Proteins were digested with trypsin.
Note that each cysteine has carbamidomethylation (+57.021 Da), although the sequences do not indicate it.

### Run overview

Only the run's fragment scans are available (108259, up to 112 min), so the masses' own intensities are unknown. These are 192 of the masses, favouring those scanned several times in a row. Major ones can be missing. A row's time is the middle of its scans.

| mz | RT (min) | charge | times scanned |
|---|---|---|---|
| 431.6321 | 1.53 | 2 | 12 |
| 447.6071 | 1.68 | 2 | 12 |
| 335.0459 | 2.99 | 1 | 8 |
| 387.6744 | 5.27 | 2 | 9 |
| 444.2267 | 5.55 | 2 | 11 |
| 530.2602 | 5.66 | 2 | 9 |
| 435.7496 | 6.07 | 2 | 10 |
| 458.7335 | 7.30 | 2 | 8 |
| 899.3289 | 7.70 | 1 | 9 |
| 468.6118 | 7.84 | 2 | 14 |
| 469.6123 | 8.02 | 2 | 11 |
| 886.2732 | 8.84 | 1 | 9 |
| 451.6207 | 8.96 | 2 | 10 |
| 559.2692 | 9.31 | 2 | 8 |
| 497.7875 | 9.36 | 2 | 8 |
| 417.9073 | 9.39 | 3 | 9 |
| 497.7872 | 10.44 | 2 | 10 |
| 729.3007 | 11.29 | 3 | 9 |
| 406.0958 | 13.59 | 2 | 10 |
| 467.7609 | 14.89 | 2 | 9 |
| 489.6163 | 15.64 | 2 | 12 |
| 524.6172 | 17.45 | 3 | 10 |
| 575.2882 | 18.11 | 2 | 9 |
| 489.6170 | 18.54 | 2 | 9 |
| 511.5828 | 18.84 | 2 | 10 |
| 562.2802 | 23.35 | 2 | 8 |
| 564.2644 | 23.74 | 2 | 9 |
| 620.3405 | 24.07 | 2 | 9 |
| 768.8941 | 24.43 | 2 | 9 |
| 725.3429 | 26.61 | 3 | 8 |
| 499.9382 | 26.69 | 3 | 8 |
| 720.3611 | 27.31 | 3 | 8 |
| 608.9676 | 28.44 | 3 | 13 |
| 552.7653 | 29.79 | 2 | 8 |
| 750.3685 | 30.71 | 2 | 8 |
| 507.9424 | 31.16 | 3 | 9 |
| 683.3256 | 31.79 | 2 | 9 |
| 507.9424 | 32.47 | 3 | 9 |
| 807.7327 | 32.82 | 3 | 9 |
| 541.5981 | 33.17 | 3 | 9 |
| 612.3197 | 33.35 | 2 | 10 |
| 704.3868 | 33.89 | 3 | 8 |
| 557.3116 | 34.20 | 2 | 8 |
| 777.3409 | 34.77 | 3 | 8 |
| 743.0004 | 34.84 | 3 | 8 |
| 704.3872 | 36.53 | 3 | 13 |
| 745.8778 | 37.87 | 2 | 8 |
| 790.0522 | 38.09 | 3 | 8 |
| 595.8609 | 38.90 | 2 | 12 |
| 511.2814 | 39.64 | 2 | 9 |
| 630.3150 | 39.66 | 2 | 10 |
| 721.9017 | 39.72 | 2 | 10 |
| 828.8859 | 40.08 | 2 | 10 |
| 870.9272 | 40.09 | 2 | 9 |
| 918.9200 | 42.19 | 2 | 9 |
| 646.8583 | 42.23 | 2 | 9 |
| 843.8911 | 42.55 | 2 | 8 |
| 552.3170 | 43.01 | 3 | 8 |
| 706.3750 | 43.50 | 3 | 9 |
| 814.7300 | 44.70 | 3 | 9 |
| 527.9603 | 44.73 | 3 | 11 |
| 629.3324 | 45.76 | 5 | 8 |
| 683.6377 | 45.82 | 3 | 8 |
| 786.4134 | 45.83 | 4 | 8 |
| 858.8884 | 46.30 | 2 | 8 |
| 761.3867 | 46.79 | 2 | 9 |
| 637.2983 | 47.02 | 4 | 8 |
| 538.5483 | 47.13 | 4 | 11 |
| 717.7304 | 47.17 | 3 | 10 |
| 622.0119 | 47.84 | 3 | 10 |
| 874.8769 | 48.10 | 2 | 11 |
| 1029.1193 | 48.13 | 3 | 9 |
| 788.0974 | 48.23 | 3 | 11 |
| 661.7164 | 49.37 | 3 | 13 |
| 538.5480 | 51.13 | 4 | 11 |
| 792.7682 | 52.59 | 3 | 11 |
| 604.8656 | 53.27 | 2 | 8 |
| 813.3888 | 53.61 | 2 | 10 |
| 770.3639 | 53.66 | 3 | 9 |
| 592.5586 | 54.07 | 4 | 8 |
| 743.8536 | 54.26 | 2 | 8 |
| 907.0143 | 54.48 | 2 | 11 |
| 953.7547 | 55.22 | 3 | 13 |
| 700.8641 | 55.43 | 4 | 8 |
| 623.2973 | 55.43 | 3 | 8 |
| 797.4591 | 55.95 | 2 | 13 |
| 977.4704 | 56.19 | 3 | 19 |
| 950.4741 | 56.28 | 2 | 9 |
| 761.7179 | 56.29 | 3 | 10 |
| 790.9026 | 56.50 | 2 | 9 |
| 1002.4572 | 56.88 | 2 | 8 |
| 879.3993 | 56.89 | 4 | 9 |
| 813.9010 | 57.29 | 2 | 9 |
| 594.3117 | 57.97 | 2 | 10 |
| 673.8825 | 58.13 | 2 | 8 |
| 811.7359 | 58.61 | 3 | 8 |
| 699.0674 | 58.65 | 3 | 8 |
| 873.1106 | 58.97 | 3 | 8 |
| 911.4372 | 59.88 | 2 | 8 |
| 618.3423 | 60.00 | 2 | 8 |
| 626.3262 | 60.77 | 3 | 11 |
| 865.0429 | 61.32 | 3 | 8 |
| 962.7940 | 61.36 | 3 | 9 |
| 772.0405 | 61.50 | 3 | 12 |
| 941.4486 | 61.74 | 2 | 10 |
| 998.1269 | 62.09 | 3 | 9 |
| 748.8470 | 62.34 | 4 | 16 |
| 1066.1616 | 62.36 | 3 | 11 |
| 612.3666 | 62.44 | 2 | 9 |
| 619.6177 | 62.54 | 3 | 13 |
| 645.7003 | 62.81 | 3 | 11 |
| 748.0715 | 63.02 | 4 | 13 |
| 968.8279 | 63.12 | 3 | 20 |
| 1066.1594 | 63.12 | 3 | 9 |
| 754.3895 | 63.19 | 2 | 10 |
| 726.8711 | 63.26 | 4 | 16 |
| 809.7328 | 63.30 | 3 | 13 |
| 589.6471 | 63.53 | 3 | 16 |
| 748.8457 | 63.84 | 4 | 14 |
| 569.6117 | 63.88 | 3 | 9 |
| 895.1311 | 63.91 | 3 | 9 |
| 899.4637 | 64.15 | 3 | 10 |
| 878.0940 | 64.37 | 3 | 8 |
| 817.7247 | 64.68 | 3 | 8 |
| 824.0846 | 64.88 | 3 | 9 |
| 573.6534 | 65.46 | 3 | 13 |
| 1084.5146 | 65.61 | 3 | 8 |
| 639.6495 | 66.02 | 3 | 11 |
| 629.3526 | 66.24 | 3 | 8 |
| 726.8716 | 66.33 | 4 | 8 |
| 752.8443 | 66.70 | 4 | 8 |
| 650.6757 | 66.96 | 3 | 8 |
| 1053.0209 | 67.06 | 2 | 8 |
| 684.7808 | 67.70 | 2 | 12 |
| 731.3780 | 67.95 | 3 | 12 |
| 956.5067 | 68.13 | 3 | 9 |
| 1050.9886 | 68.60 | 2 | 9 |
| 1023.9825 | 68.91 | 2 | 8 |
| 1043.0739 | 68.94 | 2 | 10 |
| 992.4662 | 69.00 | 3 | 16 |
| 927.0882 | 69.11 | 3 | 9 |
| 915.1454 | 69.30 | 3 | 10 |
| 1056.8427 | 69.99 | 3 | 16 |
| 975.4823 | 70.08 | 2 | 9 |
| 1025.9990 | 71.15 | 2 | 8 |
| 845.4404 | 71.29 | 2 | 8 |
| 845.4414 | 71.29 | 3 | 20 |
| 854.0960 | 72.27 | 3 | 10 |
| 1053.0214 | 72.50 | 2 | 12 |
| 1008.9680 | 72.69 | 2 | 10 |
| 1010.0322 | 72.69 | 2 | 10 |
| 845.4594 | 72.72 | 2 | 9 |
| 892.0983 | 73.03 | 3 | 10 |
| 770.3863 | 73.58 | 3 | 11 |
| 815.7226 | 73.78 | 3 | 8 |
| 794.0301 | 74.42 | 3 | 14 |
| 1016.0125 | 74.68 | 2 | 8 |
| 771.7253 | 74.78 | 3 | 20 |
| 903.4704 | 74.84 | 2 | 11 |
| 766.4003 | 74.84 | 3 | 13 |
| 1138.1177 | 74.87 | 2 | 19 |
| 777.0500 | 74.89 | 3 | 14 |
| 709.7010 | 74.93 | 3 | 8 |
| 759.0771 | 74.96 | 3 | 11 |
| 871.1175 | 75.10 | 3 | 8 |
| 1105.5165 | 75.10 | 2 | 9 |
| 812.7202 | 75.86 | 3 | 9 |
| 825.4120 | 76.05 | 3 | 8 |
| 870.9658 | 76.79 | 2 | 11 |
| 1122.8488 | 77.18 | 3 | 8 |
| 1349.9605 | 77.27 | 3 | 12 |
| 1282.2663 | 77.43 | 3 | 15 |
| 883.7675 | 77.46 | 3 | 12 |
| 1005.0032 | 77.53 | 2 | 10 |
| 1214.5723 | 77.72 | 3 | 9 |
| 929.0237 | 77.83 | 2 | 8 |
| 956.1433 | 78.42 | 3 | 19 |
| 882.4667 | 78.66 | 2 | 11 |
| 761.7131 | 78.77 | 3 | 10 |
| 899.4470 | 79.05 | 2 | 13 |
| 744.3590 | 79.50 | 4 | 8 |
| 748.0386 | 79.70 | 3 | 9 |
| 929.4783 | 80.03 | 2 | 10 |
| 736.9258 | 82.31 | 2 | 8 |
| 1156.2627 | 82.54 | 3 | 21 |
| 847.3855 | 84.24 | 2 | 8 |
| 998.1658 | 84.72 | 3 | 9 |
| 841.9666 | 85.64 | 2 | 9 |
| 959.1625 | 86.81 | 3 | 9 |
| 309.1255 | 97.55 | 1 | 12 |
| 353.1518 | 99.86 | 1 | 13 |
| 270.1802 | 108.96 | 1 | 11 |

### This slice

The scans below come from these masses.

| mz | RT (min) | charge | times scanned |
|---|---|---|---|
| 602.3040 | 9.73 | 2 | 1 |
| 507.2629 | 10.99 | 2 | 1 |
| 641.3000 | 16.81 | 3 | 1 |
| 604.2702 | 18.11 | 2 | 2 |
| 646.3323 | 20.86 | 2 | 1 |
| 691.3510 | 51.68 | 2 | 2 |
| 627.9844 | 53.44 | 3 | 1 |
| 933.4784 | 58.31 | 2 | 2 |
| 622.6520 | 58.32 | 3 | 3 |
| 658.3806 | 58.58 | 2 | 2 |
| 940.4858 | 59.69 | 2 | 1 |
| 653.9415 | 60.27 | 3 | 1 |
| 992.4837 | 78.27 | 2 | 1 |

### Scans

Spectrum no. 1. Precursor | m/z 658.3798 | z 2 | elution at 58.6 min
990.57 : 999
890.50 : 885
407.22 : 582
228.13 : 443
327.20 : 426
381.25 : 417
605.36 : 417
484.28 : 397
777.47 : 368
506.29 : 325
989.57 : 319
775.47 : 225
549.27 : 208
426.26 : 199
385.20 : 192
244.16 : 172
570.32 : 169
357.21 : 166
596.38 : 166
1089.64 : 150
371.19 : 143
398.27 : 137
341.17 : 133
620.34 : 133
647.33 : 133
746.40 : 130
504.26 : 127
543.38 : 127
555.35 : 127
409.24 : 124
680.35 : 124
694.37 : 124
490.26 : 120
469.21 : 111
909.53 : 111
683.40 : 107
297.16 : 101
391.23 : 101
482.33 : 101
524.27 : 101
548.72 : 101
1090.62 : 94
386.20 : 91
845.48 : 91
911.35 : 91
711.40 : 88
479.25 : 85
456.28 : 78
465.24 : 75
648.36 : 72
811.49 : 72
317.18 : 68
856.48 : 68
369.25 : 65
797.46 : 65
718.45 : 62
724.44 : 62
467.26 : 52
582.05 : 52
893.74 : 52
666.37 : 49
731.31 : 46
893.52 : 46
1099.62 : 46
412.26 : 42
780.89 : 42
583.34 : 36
Peak assignments: 244.16 is y2 +PK; 407.22 is y3 +Y; 506.29 is y4 +V; 605.36 is y5 +V; 718.45 is y6 +L; 775.47 is y7 +G; 890.50 is y8 +D; 989.57 is y9 +V; 228.13 is b2 +LN; 327.20 is b3 +V; 426.26 is b4 +V; 711.40 is b7 +DGL; 909.53 is b9 +VV; 409.24 is b4-NH3; 524.27 is b5-NH3; 694.37 is b7-NH3; 398.27 is a4; 683.40 is a7; 369.25 is int. GLVV; 371.19 is int. VVDG; 385.20 is int. VDGL
ID: LNVVDGLVVYPK
Estimated probability: 0.99
Other contenders: -

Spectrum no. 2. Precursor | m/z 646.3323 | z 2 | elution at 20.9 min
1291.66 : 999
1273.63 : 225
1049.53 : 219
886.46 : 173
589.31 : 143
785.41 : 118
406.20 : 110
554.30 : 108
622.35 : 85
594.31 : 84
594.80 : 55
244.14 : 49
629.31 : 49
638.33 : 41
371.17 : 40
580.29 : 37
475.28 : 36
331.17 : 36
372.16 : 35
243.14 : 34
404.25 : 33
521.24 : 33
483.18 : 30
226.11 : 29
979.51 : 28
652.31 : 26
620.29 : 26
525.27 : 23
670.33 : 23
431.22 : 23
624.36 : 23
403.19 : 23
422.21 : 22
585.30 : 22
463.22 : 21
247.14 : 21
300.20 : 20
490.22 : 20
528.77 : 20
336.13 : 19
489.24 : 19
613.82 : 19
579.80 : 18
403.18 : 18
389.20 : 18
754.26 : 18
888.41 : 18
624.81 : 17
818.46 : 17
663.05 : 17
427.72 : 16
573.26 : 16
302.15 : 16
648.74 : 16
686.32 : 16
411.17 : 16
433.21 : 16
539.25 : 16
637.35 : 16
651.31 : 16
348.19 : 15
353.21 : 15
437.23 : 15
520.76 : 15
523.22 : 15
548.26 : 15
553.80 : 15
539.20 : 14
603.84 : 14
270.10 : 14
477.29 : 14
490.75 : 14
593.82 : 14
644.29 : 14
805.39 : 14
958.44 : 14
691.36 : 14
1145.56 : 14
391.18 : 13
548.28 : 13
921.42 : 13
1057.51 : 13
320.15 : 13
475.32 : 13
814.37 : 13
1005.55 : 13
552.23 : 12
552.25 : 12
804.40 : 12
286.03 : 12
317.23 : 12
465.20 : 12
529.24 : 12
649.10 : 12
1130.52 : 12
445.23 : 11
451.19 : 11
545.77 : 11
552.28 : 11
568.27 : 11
Peak assignments: 404.25 is y4; 475.28 is y5 +A; 622.35 is y6 +F; 785.41 is y7 +Y; 886.46 is y8 +T; 1049.53 is y9 +Y; 525.27 is y9++; 589.31 is y10++ +K; 243.14 is b2 +NK; 406.20 is b3 +Y; 670.33 is b5 +TY; 888.41 is b7 +FA; 1145.56 is b10 +SVA; 226.11 is b2-NH3; 489.24 is b4-H2O; 490.22 is b4-NH3; 652.31 is b5-H2O; 958.44 is b8-NH3; 1057.51 is b9-NH3; 528.77 is b9-H2O++; 1291.66 is precursor
ID: NKYTYFASVAK
Estimated probability: 0.99
Other contenders: -

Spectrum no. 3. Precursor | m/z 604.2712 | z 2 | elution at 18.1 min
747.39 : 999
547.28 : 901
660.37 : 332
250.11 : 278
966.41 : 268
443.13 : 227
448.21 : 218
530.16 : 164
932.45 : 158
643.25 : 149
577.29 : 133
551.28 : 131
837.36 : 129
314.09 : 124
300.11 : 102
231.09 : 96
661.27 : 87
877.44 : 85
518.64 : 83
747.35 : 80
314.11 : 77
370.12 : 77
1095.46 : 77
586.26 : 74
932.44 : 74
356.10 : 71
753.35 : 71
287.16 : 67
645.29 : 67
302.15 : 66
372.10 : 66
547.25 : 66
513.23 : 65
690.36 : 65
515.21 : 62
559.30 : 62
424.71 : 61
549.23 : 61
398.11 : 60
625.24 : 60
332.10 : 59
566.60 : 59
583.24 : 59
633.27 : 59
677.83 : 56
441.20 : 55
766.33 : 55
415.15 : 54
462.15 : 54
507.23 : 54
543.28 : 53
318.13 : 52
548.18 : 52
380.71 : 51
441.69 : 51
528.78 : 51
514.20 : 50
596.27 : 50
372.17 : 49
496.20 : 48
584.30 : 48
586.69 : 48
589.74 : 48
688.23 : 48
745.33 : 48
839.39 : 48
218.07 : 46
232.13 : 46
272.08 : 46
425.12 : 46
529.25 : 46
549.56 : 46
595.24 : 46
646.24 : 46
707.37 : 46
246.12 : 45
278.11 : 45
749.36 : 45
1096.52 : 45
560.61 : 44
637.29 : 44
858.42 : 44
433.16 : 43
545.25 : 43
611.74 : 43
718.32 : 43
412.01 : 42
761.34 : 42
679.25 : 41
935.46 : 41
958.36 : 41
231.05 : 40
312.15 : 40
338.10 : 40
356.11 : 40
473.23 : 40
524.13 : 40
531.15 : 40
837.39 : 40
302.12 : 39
Peak assignments: 448.21 is y4; 547.28 is y5 +V; 660.37 is y6 +I; 747.39 is y7 +S; 332.10 is b3 +DDT; 548.18 is b5 +ES; 661.27 is b6 +I; 858.42 is y8-H2O; 314.09 is b3-H2O; 443.13 is b4-H2O; 530.16 is b5-H2O; 643.25 is b6-H2O; 633.27 is a6; 318.13 is int. TES; 433.16 is int. DTES
ID: DDTESIVTDGR
Estimated probability: 0.85
Other contenders: anything else 0.15

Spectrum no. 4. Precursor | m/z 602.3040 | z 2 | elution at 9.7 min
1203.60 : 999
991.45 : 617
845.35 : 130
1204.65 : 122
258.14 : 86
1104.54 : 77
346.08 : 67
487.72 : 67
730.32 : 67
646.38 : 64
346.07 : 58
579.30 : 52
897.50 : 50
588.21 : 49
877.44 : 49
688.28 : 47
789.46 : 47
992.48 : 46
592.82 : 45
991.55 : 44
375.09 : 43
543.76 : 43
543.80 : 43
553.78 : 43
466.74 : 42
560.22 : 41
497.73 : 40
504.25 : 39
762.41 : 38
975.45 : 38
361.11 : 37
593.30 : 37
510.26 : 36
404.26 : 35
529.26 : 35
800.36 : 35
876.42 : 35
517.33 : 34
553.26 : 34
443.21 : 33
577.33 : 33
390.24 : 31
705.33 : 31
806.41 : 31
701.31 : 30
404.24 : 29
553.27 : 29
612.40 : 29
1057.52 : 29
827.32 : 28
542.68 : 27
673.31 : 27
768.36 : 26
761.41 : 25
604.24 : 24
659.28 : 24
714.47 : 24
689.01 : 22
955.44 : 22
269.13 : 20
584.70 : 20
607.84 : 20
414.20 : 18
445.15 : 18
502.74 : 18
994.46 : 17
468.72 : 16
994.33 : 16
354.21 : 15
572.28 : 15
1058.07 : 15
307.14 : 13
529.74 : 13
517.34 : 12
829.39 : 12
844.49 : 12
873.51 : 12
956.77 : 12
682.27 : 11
Peak assignments: 404.26 is y3 +KEK; 517.33 is y4 +L; 646.38 is y5 +E; 761.41 is y6 +D; 876.42 is y7 +D; 991.45 is y8 +D; 1104.54 is y9 +I; 443.21 is b4; 800.36 is b7 +DEL; 1057.52 is b9 +KE; 529.26 is b9++; 487.72 is y8-NH3++; 543.76 is y9-H2O++; 593.30 is precursor-H2O++; 346.08 is int. DDD
ID: VIDDDELKEK
Estimated probability: 0.99
Other contenders: -

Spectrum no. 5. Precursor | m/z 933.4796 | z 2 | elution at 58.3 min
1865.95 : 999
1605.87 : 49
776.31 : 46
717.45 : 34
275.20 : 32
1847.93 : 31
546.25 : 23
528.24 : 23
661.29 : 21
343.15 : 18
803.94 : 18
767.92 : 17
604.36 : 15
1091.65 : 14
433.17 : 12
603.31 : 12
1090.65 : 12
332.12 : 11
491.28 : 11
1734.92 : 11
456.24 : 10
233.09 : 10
Peak assignments: 275.20 is y2 +KK; 491.28 is y4 +TD; 604.36 is y5 +I; 717.45 is y6 +L; 1090.65 is y9 +PYI; 767.92 is y13++; 1605.87 is y14 +A; 1734.92 is y15 +E; 332.12 is b3 +MEA; 433.17 is b4 +T; 546.25 is b5 +L; 661.29 is b6 +D; 776.31 is b7 +D; 528.24 is b5-H2O; 233.09 is a2; 1865.95 is precursor; 1091.65 is y9 isotope
ID: MEATLDDPYILITDKK
Estimated probability: 0.99
Other contenders: -

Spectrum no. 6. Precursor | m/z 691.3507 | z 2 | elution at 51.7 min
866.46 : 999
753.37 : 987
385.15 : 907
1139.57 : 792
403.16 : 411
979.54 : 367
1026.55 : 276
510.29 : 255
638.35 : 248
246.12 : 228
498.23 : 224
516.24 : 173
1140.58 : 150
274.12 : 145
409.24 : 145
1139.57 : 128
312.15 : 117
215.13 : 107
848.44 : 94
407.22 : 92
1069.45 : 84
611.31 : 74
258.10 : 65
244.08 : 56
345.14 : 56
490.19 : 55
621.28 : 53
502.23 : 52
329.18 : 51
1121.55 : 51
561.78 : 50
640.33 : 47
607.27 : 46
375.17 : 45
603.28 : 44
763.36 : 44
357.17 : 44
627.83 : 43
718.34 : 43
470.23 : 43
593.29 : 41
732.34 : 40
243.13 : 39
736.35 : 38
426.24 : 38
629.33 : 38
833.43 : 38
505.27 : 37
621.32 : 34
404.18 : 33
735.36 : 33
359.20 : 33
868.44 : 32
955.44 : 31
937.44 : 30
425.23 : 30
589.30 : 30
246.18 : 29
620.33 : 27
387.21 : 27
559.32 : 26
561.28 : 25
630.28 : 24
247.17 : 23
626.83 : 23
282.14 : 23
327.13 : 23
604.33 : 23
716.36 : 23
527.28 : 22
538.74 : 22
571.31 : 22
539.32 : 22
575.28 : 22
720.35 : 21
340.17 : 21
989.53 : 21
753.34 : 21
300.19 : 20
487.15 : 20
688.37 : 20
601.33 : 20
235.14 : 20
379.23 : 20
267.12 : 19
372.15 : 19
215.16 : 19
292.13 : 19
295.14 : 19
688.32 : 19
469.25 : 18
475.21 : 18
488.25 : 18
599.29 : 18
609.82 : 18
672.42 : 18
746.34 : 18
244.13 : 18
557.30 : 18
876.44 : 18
Peak assignments: 246.18 is y2 +VK; 409.24 is y3 +Y; 510.29 is y4 +T; 638.35 is y5 +Q; 753.37 is y6 +D; 866.46 is y7 +L; 979.54 is y8 +L; 1139.57 is y9 +C; 626.83 is y10++ +I; 243.13 is b2 +EI; 403.16 is b3 +C; 516.24 is b4 +L; 629.33 is b5 +L; 620.33 is y5-H2O; 621.32 is y5-NH3; 735.36 is y6-H2O; 736.35 is y6-NH3; 848.44 is y7-H2O; 425.23 is y7-NH3++; 1121.55 is y9-H2O; 561.28 is y9-H2O++; 561.78 is y9-NH3++; 385.15 is b3-H2O; 498.23 is b4-H2O; 611.31 is b5-H2O; 955.44 is b8-H2O; 215.13 is a2; 375.17 is a3; 488.25 is a4; 601.33 is a5; 327.13 is int. DQT-H2O; 345.14 is int. DQT; 357.17 is int. LDQ; 502.23 is int. CLLD; 1140.58 is y9 isotope
ID: EICLLDQTYVK
Estimated probability: 0.99
Other contenders: -

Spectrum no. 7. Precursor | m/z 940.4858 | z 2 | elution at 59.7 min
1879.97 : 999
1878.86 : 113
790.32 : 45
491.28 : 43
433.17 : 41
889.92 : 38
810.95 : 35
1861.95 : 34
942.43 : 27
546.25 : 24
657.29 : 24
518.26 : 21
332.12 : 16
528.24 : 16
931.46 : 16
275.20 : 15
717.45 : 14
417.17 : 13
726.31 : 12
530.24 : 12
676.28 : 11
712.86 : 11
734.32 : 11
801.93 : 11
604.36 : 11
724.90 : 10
Peak assignments: no assignments
ID: no peptide assigned

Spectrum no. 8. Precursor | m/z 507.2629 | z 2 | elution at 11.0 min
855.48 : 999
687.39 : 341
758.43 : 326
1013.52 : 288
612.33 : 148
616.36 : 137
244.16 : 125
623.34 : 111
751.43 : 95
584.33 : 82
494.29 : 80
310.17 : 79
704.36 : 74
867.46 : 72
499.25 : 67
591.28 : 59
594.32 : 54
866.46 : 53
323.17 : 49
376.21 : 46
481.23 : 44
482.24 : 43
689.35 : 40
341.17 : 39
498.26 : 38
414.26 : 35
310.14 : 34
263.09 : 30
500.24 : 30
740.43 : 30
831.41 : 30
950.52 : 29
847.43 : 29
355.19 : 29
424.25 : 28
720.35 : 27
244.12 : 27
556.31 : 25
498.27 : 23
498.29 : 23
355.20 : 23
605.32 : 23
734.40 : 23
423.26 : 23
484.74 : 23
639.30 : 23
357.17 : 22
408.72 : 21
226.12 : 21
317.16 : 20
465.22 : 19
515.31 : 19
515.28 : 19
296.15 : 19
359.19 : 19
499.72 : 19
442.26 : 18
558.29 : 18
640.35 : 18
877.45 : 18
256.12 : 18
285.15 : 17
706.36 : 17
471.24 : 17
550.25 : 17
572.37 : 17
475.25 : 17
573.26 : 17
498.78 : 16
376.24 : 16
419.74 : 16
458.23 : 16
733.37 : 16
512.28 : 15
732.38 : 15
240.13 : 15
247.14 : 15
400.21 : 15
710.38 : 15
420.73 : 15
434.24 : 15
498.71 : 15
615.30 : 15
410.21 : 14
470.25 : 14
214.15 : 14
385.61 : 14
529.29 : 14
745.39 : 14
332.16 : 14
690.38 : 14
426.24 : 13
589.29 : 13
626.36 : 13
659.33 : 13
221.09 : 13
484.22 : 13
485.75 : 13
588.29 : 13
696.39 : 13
Peak assignments: 310.17 is y2 +YK; 423.26 is y3 +L; 494.29 is y4 +A; 623.34 is y5 +E; 751.43 is y6 +K; 376.21 is y6++; 866.46 is y7 +D; 591.28 is b5; 704.36 is b6 +L; 605.32 is y5-H2O; 734.40 is y6-NH3; 573.26 is b5-H2O; 498.26 is precursor-H2O++
ID: FDKEALYK
Estimated probability: 0.90
Other contenders: -

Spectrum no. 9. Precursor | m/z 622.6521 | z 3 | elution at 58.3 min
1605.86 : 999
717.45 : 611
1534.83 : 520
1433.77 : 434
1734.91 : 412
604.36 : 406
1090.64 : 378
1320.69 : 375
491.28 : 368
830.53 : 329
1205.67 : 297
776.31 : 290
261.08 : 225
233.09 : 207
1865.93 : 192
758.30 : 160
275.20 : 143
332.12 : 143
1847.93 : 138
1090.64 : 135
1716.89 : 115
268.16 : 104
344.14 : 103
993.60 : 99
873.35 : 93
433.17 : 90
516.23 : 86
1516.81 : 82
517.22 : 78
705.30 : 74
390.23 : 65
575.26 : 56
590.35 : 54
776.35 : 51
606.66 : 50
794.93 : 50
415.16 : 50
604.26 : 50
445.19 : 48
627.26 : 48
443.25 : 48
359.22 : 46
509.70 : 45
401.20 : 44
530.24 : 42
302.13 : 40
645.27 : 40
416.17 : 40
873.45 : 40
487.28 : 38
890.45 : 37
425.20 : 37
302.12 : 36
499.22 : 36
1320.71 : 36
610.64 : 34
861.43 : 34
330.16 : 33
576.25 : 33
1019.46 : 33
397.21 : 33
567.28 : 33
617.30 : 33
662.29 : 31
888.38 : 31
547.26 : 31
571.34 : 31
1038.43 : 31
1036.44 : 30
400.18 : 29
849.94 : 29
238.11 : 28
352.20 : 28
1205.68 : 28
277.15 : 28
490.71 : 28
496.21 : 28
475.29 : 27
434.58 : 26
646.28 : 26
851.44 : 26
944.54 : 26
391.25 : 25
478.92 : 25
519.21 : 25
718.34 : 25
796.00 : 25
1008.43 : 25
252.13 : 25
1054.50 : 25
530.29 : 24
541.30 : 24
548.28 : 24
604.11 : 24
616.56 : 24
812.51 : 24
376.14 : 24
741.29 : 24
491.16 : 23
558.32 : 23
Same neutral mass as scan 5, in a different charge state and at about the same time. The peaks in common include that scan's b7, y2, y4, y5, y6, y9, y14 and y15.
Peak assignments: 275.20 is y2 +KK; 390.23 is y3 +D; 491.28 is y4 +T; 604.36 is y5 +I; 717.45 is y6 +L; 359.22 is y6++; 830.53 is y7 +I; 993.60 is y8 +Y; 1090.64 is y9 +P; 1205.68 is y10 +D; 1320.71 is y11 +D; 1433.77 is y12 +L; 1534.83 is y13 +T; 1605.86 is y14 +A; 1734.91 is y15 +E; 261.08 is b2 +ME; 332.12 is b3 +A; 433.17 is b4 +T; 776.31 is b7 +LDD; 873.35 is b8 +P; 1036.44 is b9 +Y; 812.51 is y7-H2O; 1516.81 is y13-H2O; 794.93 is y14-NH3++; 1716.89 is y15-H2O; 415.16 is b4-H2O; 758.30 is b7-H2O; 851.44 is b15-H2O++; 233.09 is a2; 1008.43 is a9; 302.13 is int. EAT; 344.14 is int. LDD; 443.25 is int. LITD; 445.19 is int. TLDD
ID: MEATLDDPYILITDKK
Estimated probability: 0.99
Other contenders: -

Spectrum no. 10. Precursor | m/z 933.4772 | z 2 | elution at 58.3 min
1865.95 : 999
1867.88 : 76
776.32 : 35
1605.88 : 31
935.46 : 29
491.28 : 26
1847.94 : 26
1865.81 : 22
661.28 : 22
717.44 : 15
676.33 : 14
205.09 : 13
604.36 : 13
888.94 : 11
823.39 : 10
Same precursor as scan 5 and at about the same time. Recurring here: that scan's b6, b7, y4, y5, y6 and y14.
Peak assignments: 491.28 is y4; 604.36 is y5 +I; 717.44 is y6 +L; 1605.88 is y14; 661.28 is b6; 776.32 is b7 +D; 1865.95 is precursor
ID: MEATLDDPYILITDKK
Estimated probability: 0.90
Other contenders: -

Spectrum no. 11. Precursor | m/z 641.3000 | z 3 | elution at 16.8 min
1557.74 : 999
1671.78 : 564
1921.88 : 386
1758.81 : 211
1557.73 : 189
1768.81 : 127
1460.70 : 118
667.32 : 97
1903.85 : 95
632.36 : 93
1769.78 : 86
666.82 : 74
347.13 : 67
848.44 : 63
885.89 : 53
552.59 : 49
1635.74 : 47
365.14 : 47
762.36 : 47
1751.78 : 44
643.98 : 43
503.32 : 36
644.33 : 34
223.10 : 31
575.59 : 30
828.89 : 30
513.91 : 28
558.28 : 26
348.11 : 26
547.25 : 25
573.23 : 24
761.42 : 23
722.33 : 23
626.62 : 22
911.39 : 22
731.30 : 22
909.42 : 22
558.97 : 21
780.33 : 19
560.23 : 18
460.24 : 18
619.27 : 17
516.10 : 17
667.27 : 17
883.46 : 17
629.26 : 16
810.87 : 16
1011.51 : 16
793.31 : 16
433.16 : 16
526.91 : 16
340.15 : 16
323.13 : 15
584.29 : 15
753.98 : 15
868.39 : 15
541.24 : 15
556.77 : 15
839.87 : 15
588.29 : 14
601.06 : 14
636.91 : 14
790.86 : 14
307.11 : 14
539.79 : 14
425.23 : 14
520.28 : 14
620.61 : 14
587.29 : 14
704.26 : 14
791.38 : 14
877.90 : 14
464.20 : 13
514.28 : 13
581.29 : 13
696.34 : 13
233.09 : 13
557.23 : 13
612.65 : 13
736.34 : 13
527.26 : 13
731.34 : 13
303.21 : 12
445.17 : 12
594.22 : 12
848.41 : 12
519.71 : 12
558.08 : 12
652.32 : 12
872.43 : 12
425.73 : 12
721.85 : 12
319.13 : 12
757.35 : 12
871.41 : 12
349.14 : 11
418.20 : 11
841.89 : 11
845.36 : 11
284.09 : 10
Peak assignments: 303.21 is y2 +KR; 503.32 is y4 +TV; 632.36 is y5 +E; 761.42 is y6 +E; 848.44 is y7 +S; 1011.51 is y8 +Y; 556.77 is y9++ +T; 666.82 is y11++ +GY; 1460.70 is y12 +Q; 1557.74 is y13 +P; 1671.78 is y14 +N; 1758.81 is y15 +S; 365.14 is b3 +YSN; 911.39 is b8; 721.85 is y12-H2O++; 722.33 is y12-NH3++; 871.41 is y15-NH3++; 233.09 is b2-H2O; 347.13 is b3-H2O; 348.11 is b3-NH3; 445.17 is b4-NH3; 573.23 is b5-NH3; 629.26 is b6-H2O; 793.31 is b7-NH3; 223.10 is a2; 1921.88 is precursor; 547.25 is int. PQGYT; 667.32 is y11++ isotope
ID: YSNPQGYTYSEETVKR
Estimated probability: 0.99
Other contenders: -

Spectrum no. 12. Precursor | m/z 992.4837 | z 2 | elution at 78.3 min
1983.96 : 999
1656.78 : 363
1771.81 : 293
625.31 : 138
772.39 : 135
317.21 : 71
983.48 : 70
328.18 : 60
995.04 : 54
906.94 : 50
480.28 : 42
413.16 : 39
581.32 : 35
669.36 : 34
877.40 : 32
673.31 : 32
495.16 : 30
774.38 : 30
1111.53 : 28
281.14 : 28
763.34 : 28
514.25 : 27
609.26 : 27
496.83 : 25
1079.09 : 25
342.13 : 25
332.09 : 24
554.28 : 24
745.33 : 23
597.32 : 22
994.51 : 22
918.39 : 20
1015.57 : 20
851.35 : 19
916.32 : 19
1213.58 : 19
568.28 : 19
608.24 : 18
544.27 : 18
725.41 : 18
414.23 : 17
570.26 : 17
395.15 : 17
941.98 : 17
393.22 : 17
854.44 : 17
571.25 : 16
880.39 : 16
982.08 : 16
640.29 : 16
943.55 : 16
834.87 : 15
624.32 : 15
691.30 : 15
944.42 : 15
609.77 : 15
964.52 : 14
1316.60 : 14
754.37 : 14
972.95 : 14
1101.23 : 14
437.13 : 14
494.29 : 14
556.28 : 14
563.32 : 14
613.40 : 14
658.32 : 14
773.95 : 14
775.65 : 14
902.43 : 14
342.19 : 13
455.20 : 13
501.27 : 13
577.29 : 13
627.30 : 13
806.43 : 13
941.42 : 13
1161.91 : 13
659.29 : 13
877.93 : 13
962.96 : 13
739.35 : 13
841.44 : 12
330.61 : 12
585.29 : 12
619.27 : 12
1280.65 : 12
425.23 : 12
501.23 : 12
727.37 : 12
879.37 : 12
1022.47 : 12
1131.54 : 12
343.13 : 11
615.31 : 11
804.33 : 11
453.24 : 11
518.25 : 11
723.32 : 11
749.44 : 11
Peak assignments: 317.21 is y3 +VAK; 480.28 is y4 +Y; 581.32 is y5 +T; 854.44 is y7 +WS; 983.48 is y8 +E; 1111.53 is y9 +Q; 556.28 is y9++; 1656.78 is y14; 1771.81 is y15 +D; 328.18 is b3 +LVD; 425.23 is b4 +P; 554.28 is b5 +E; 625.31 is b6 +A; 772.39 is b7 +F; 1316.60 is b11; 563.32 is y5-H2O; 877.40 is y15-H2O++; 754.37 is b7-H2O; 597.32 is a6; 1983.96 is precursor; 342.13 is int. DPE; 413.16 is int. DPEA
ID: LVDPEAFTQEWSTYVAK
Estimated probability: 0.99
Other contenders: -

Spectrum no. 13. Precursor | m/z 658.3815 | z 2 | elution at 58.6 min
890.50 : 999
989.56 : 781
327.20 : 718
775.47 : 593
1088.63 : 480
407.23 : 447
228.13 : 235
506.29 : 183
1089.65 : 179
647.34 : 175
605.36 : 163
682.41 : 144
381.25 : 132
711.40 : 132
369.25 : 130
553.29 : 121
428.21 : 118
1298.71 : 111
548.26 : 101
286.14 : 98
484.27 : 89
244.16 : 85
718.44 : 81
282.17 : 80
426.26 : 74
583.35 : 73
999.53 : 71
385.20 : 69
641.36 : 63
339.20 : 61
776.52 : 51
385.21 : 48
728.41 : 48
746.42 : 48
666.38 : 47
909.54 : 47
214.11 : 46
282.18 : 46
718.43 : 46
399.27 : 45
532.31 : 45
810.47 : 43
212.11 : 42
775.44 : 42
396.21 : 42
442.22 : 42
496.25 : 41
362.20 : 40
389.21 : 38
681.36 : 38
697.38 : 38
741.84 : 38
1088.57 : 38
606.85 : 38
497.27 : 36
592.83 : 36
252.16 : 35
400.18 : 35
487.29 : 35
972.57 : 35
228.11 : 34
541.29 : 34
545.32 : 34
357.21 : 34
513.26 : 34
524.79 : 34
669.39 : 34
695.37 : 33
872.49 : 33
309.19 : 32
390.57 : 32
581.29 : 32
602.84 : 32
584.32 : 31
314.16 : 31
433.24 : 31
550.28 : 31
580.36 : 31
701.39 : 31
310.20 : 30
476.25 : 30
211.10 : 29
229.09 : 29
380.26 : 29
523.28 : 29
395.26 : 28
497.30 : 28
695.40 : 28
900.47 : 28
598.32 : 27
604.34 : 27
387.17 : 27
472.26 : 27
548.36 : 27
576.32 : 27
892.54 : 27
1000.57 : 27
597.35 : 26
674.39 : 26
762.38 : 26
Same precursor as scan 1 and at about the same time. Shared peaks include scan 1's y2, y3, y4, y5, y6, y7, y8 and y9.
Peak assignments: 244.16 is y2 +PK; 407.23 is y3 +Y; 506.29 is y4 +V; 605.36 is y5 +V; 718.44 is y6 +L; 775.47 is y7 +G; 890.50 is y8 +D; 989.56 is y9 +V; 1088.63 is y10 +V; 228.13 is b2 +LN; 327.20 is b3 +V; 426.26 is b4 +V; 541.29 is b5 +D; 598.32 is b6 +G; 711.40 is b7 +L; 810.47 is b8 +V; 909.54 is b9 +V; 872.49 is y8-H2O; 592.83 is y11-H2O++; 309.19 is b3-H2O; 523.28 is b5-H2O; 581.29 is b6-NH3; 286.14 is int. DGL; 362.20 is int. VVY; 369.25 is int. GLVV
ID: LNVVDGLVVYPK
Estimated probability: 0.99
Other contenders: -

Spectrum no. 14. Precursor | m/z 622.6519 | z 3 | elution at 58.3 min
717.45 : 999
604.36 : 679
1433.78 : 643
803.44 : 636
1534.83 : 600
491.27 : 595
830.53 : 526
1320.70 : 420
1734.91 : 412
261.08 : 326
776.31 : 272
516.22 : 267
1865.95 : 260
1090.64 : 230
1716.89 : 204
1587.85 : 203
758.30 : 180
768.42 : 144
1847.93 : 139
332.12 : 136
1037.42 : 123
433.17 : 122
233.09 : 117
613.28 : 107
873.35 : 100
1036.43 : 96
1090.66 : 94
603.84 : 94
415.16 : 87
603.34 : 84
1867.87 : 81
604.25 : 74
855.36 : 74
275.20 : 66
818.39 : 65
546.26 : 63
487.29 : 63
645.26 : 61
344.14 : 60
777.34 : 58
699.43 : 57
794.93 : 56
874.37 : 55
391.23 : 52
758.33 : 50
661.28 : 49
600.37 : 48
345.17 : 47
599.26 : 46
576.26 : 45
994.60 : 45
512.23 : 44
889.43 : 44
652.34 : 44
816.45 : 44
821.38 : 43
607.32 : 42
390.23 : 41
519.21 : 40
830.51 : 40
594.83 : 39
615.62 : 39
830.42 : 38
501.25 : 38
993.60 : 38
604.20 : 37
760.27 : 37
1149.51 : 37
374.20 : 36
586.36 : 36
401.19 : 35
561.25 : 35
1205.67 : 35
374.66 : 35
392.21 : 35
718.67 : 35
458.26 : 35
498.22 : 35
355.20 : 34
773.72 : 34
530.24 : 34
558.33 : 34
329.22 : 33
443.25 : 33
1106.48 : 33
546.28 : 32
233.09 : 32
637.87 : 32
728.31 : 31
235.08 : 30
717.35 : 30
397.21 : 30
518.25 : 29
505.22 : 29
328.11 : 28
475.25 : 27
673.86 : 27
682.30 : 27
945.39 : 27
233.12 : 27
Same precursor as scan 9 and at about the same time. Shared peaks include that scan's y7, y8, y9, y10, y11, y12, y13 and y15.
Peak assignments: 275.20 is y2 +KK; 390.23 is y3 +D; 491.27 is y4 +T; 604.36 is y5 +I; 717.45 is y6 +L; 830.53 is y7 +I; 993.60 is y8 +Y; 1090.66 is y9 +P; 1205.67 is y10 +D; 603.34 is y10++; 1320.70 is y11 +D; 1433.78 is y12 +L; 1534.83 is y13 +T; 803.44 is y14++ +A; 1734.91 is y15 +E; 261.08 is b2 +ME; 332.12 is b3 +A; 433.17 is b4 +T; 546.26 is b5 +L; 661.28 is b6 +D; 776.31 is b7 +D; 873.35 is b8 +P; 1036.43 is b9 +Y; 1149.51 is b10 +I; 699.43 is y6-H2O; 594.83 is y10-NH3++; 652.34 is y11-NH3++; 1587.85 is y14-H2O; 794.93 is y14-NH3++; 1716.89 is y15-H2O; 415.16 is b4-H2O; 758.30 is b7-H2O; 855.36 is b8-H2O; 233.09 is a2; 1865.95 is precursor; 328.11 is int. DDP; 345.17 is int. TDK; 443.25 is int. LITD; 458.26 is int. ITDK; 487.29 is int. PYIL; 603.84 is y10++ isotope; 1037.42 is b9 isotope
ID: MEATLDDPYILITDKK
Estimated probability: 0.99
Other contenders: -

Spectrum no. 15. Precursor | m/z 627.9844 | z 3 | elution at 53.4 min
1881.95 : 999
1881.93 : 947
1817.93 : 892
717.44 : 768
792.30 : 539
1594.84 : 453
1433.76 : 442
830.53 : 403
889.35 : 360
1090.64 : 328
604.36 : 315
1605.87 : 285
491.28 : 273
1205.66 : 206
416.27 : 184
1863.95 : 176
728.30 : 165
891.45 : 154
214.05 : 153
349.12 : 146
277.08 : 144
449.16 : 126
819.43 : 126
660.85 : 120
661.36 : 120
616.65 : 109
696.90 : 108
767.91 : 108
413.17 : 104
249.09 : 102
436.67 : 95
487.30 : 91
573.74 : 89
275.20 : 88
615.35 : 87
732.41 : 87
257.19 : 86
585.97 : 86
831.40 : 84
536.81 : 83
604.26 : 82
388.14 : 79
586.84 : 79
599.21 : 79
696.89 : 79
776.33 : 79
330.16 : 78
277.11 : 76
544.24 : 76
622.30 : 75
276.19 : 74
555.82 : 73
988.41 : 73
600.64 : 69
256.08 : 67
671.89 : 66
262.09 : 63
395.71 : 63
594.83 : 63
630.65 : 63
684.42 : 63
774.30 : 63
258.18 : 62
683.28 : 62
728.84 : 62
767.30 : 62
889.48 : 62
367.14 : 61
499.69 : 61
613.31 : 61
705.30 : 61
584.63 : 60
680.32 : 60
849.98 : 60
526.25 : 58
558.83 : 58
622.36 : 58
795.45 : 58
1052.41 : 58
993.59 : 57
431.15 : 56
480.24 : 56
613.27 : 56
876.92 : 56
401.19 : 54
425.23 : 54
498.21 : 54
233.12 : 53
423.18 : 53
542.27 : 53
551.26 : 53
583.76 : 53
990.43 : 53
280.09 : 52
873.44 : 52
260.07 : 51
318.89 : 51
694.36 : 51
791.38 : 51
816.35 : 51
Compared with scan 5, this peptide measures about 15.99 Da heavier. Recurring here: scan 5's y2, y4, y5, y6, y9, y13++ and y14. Moved by the same mass: that scan's b4 to 449.16, b7 to 792.30.
Peak assignments: 275.20 is y2 +KK; 491.28 is y4 +TD; 604.36 is y5 +I; 717.44 is y6 +L; 830.53 is y7 +I; 993.59 is y8 +Y; 1090.64 is y9 +P; 1205.66 is y10 +D; 660.85 is y11++ +D; 1433.76 is y12 +L; 767.91 is y13++ +T; 1605.87 is y14 +A; 277.08 is b2 +M(ox)E; 449.16 is b4 +AT; 792.30 is b7 +LDD; 889.35 is b8 +P; 1052.41 is b9 +Y; 257.19 is y2-H2O; 258.18 is y2-NH3; 536.81 is y9-H2O++; 594.83 is y10-NH3++; 431.15 is b4-H2O; 544.24 is b5-H2O; 728.30 is b7-CH4SO; 774.30 is b7-H2O; 988.41 is b9-CH4SO; 249.09 is a2; 622.30 is precursor-NH3+++; 1881.93 is precursor; 330.16 is int. TLD
ID: M(ox)EATLDDPYILITDKK
Estimated probability: 0.99
Other contenders: -

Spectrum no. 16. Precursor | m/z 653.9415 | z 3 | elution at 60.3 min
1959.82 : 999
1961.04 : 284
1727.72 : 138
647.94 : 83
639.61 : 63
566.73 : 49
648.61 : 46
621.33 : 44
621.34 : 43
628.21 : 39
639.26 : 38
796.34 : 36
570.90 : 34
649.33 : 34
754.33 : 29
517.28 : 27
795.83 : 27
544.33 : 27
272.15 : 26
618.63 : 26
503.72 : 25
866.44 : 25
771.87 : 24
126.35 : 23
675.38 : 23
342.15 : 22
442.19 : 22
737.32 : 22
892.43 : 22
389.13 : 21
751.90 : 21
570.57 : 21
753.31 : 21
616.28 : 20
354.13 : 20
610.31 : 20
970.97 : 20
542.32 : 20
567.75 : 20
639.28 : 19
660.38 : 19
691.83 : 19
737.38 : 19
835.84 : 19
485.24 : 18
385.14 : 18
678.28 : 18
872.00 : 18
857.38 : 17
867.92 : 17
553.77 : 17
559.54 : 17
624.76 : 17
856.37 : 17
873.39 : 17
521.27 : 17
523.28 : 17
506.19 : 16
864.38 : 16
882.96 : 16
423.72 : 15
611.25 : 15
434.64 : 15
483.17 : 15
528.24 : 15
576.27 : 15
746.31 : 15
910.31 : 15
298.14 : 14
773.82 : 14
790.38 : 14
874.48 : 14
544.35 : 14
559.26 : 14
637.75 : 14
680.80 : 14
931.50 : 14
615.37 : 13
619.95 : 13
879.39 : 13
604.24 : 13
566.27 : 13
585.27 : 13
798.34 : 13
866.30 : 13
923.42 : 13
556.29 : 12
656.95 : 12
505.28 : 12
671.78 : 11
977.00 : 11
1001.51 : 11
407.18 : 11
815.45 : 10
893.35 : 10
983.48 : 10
Peak assignments: no assignments
ID: no peptide assigned

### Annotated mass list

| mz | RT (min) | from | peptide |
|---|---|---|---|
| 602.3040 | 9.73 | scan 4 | VIDDDELKEK |
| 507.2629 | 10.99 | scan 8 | FDKEALYK |
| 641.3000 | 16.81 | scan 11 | YSNPQGYTYSEETVKR |
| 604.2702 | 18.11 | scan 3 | DDTESIVTDGR |
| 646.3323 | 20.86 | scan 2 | NKYTYFASVAK |
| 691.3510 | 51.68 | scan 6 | EICLLDQTYVK |
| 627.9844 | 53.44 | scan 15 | M(ox)EATLDDPYILITDKK |
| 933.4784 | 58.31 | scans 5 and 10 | MEATLDDPYILITDKK |
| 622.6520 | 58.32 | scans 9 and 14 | MEATLDDPYILITDKK |
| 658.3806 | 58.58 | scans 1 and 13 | LNVVDGLVVYPK |
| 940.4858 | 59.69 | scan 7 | unassigned |
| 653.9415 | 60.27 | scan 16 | unassigned |
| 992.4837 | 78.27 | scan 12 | LVDPEAFTQEWSTYVAK |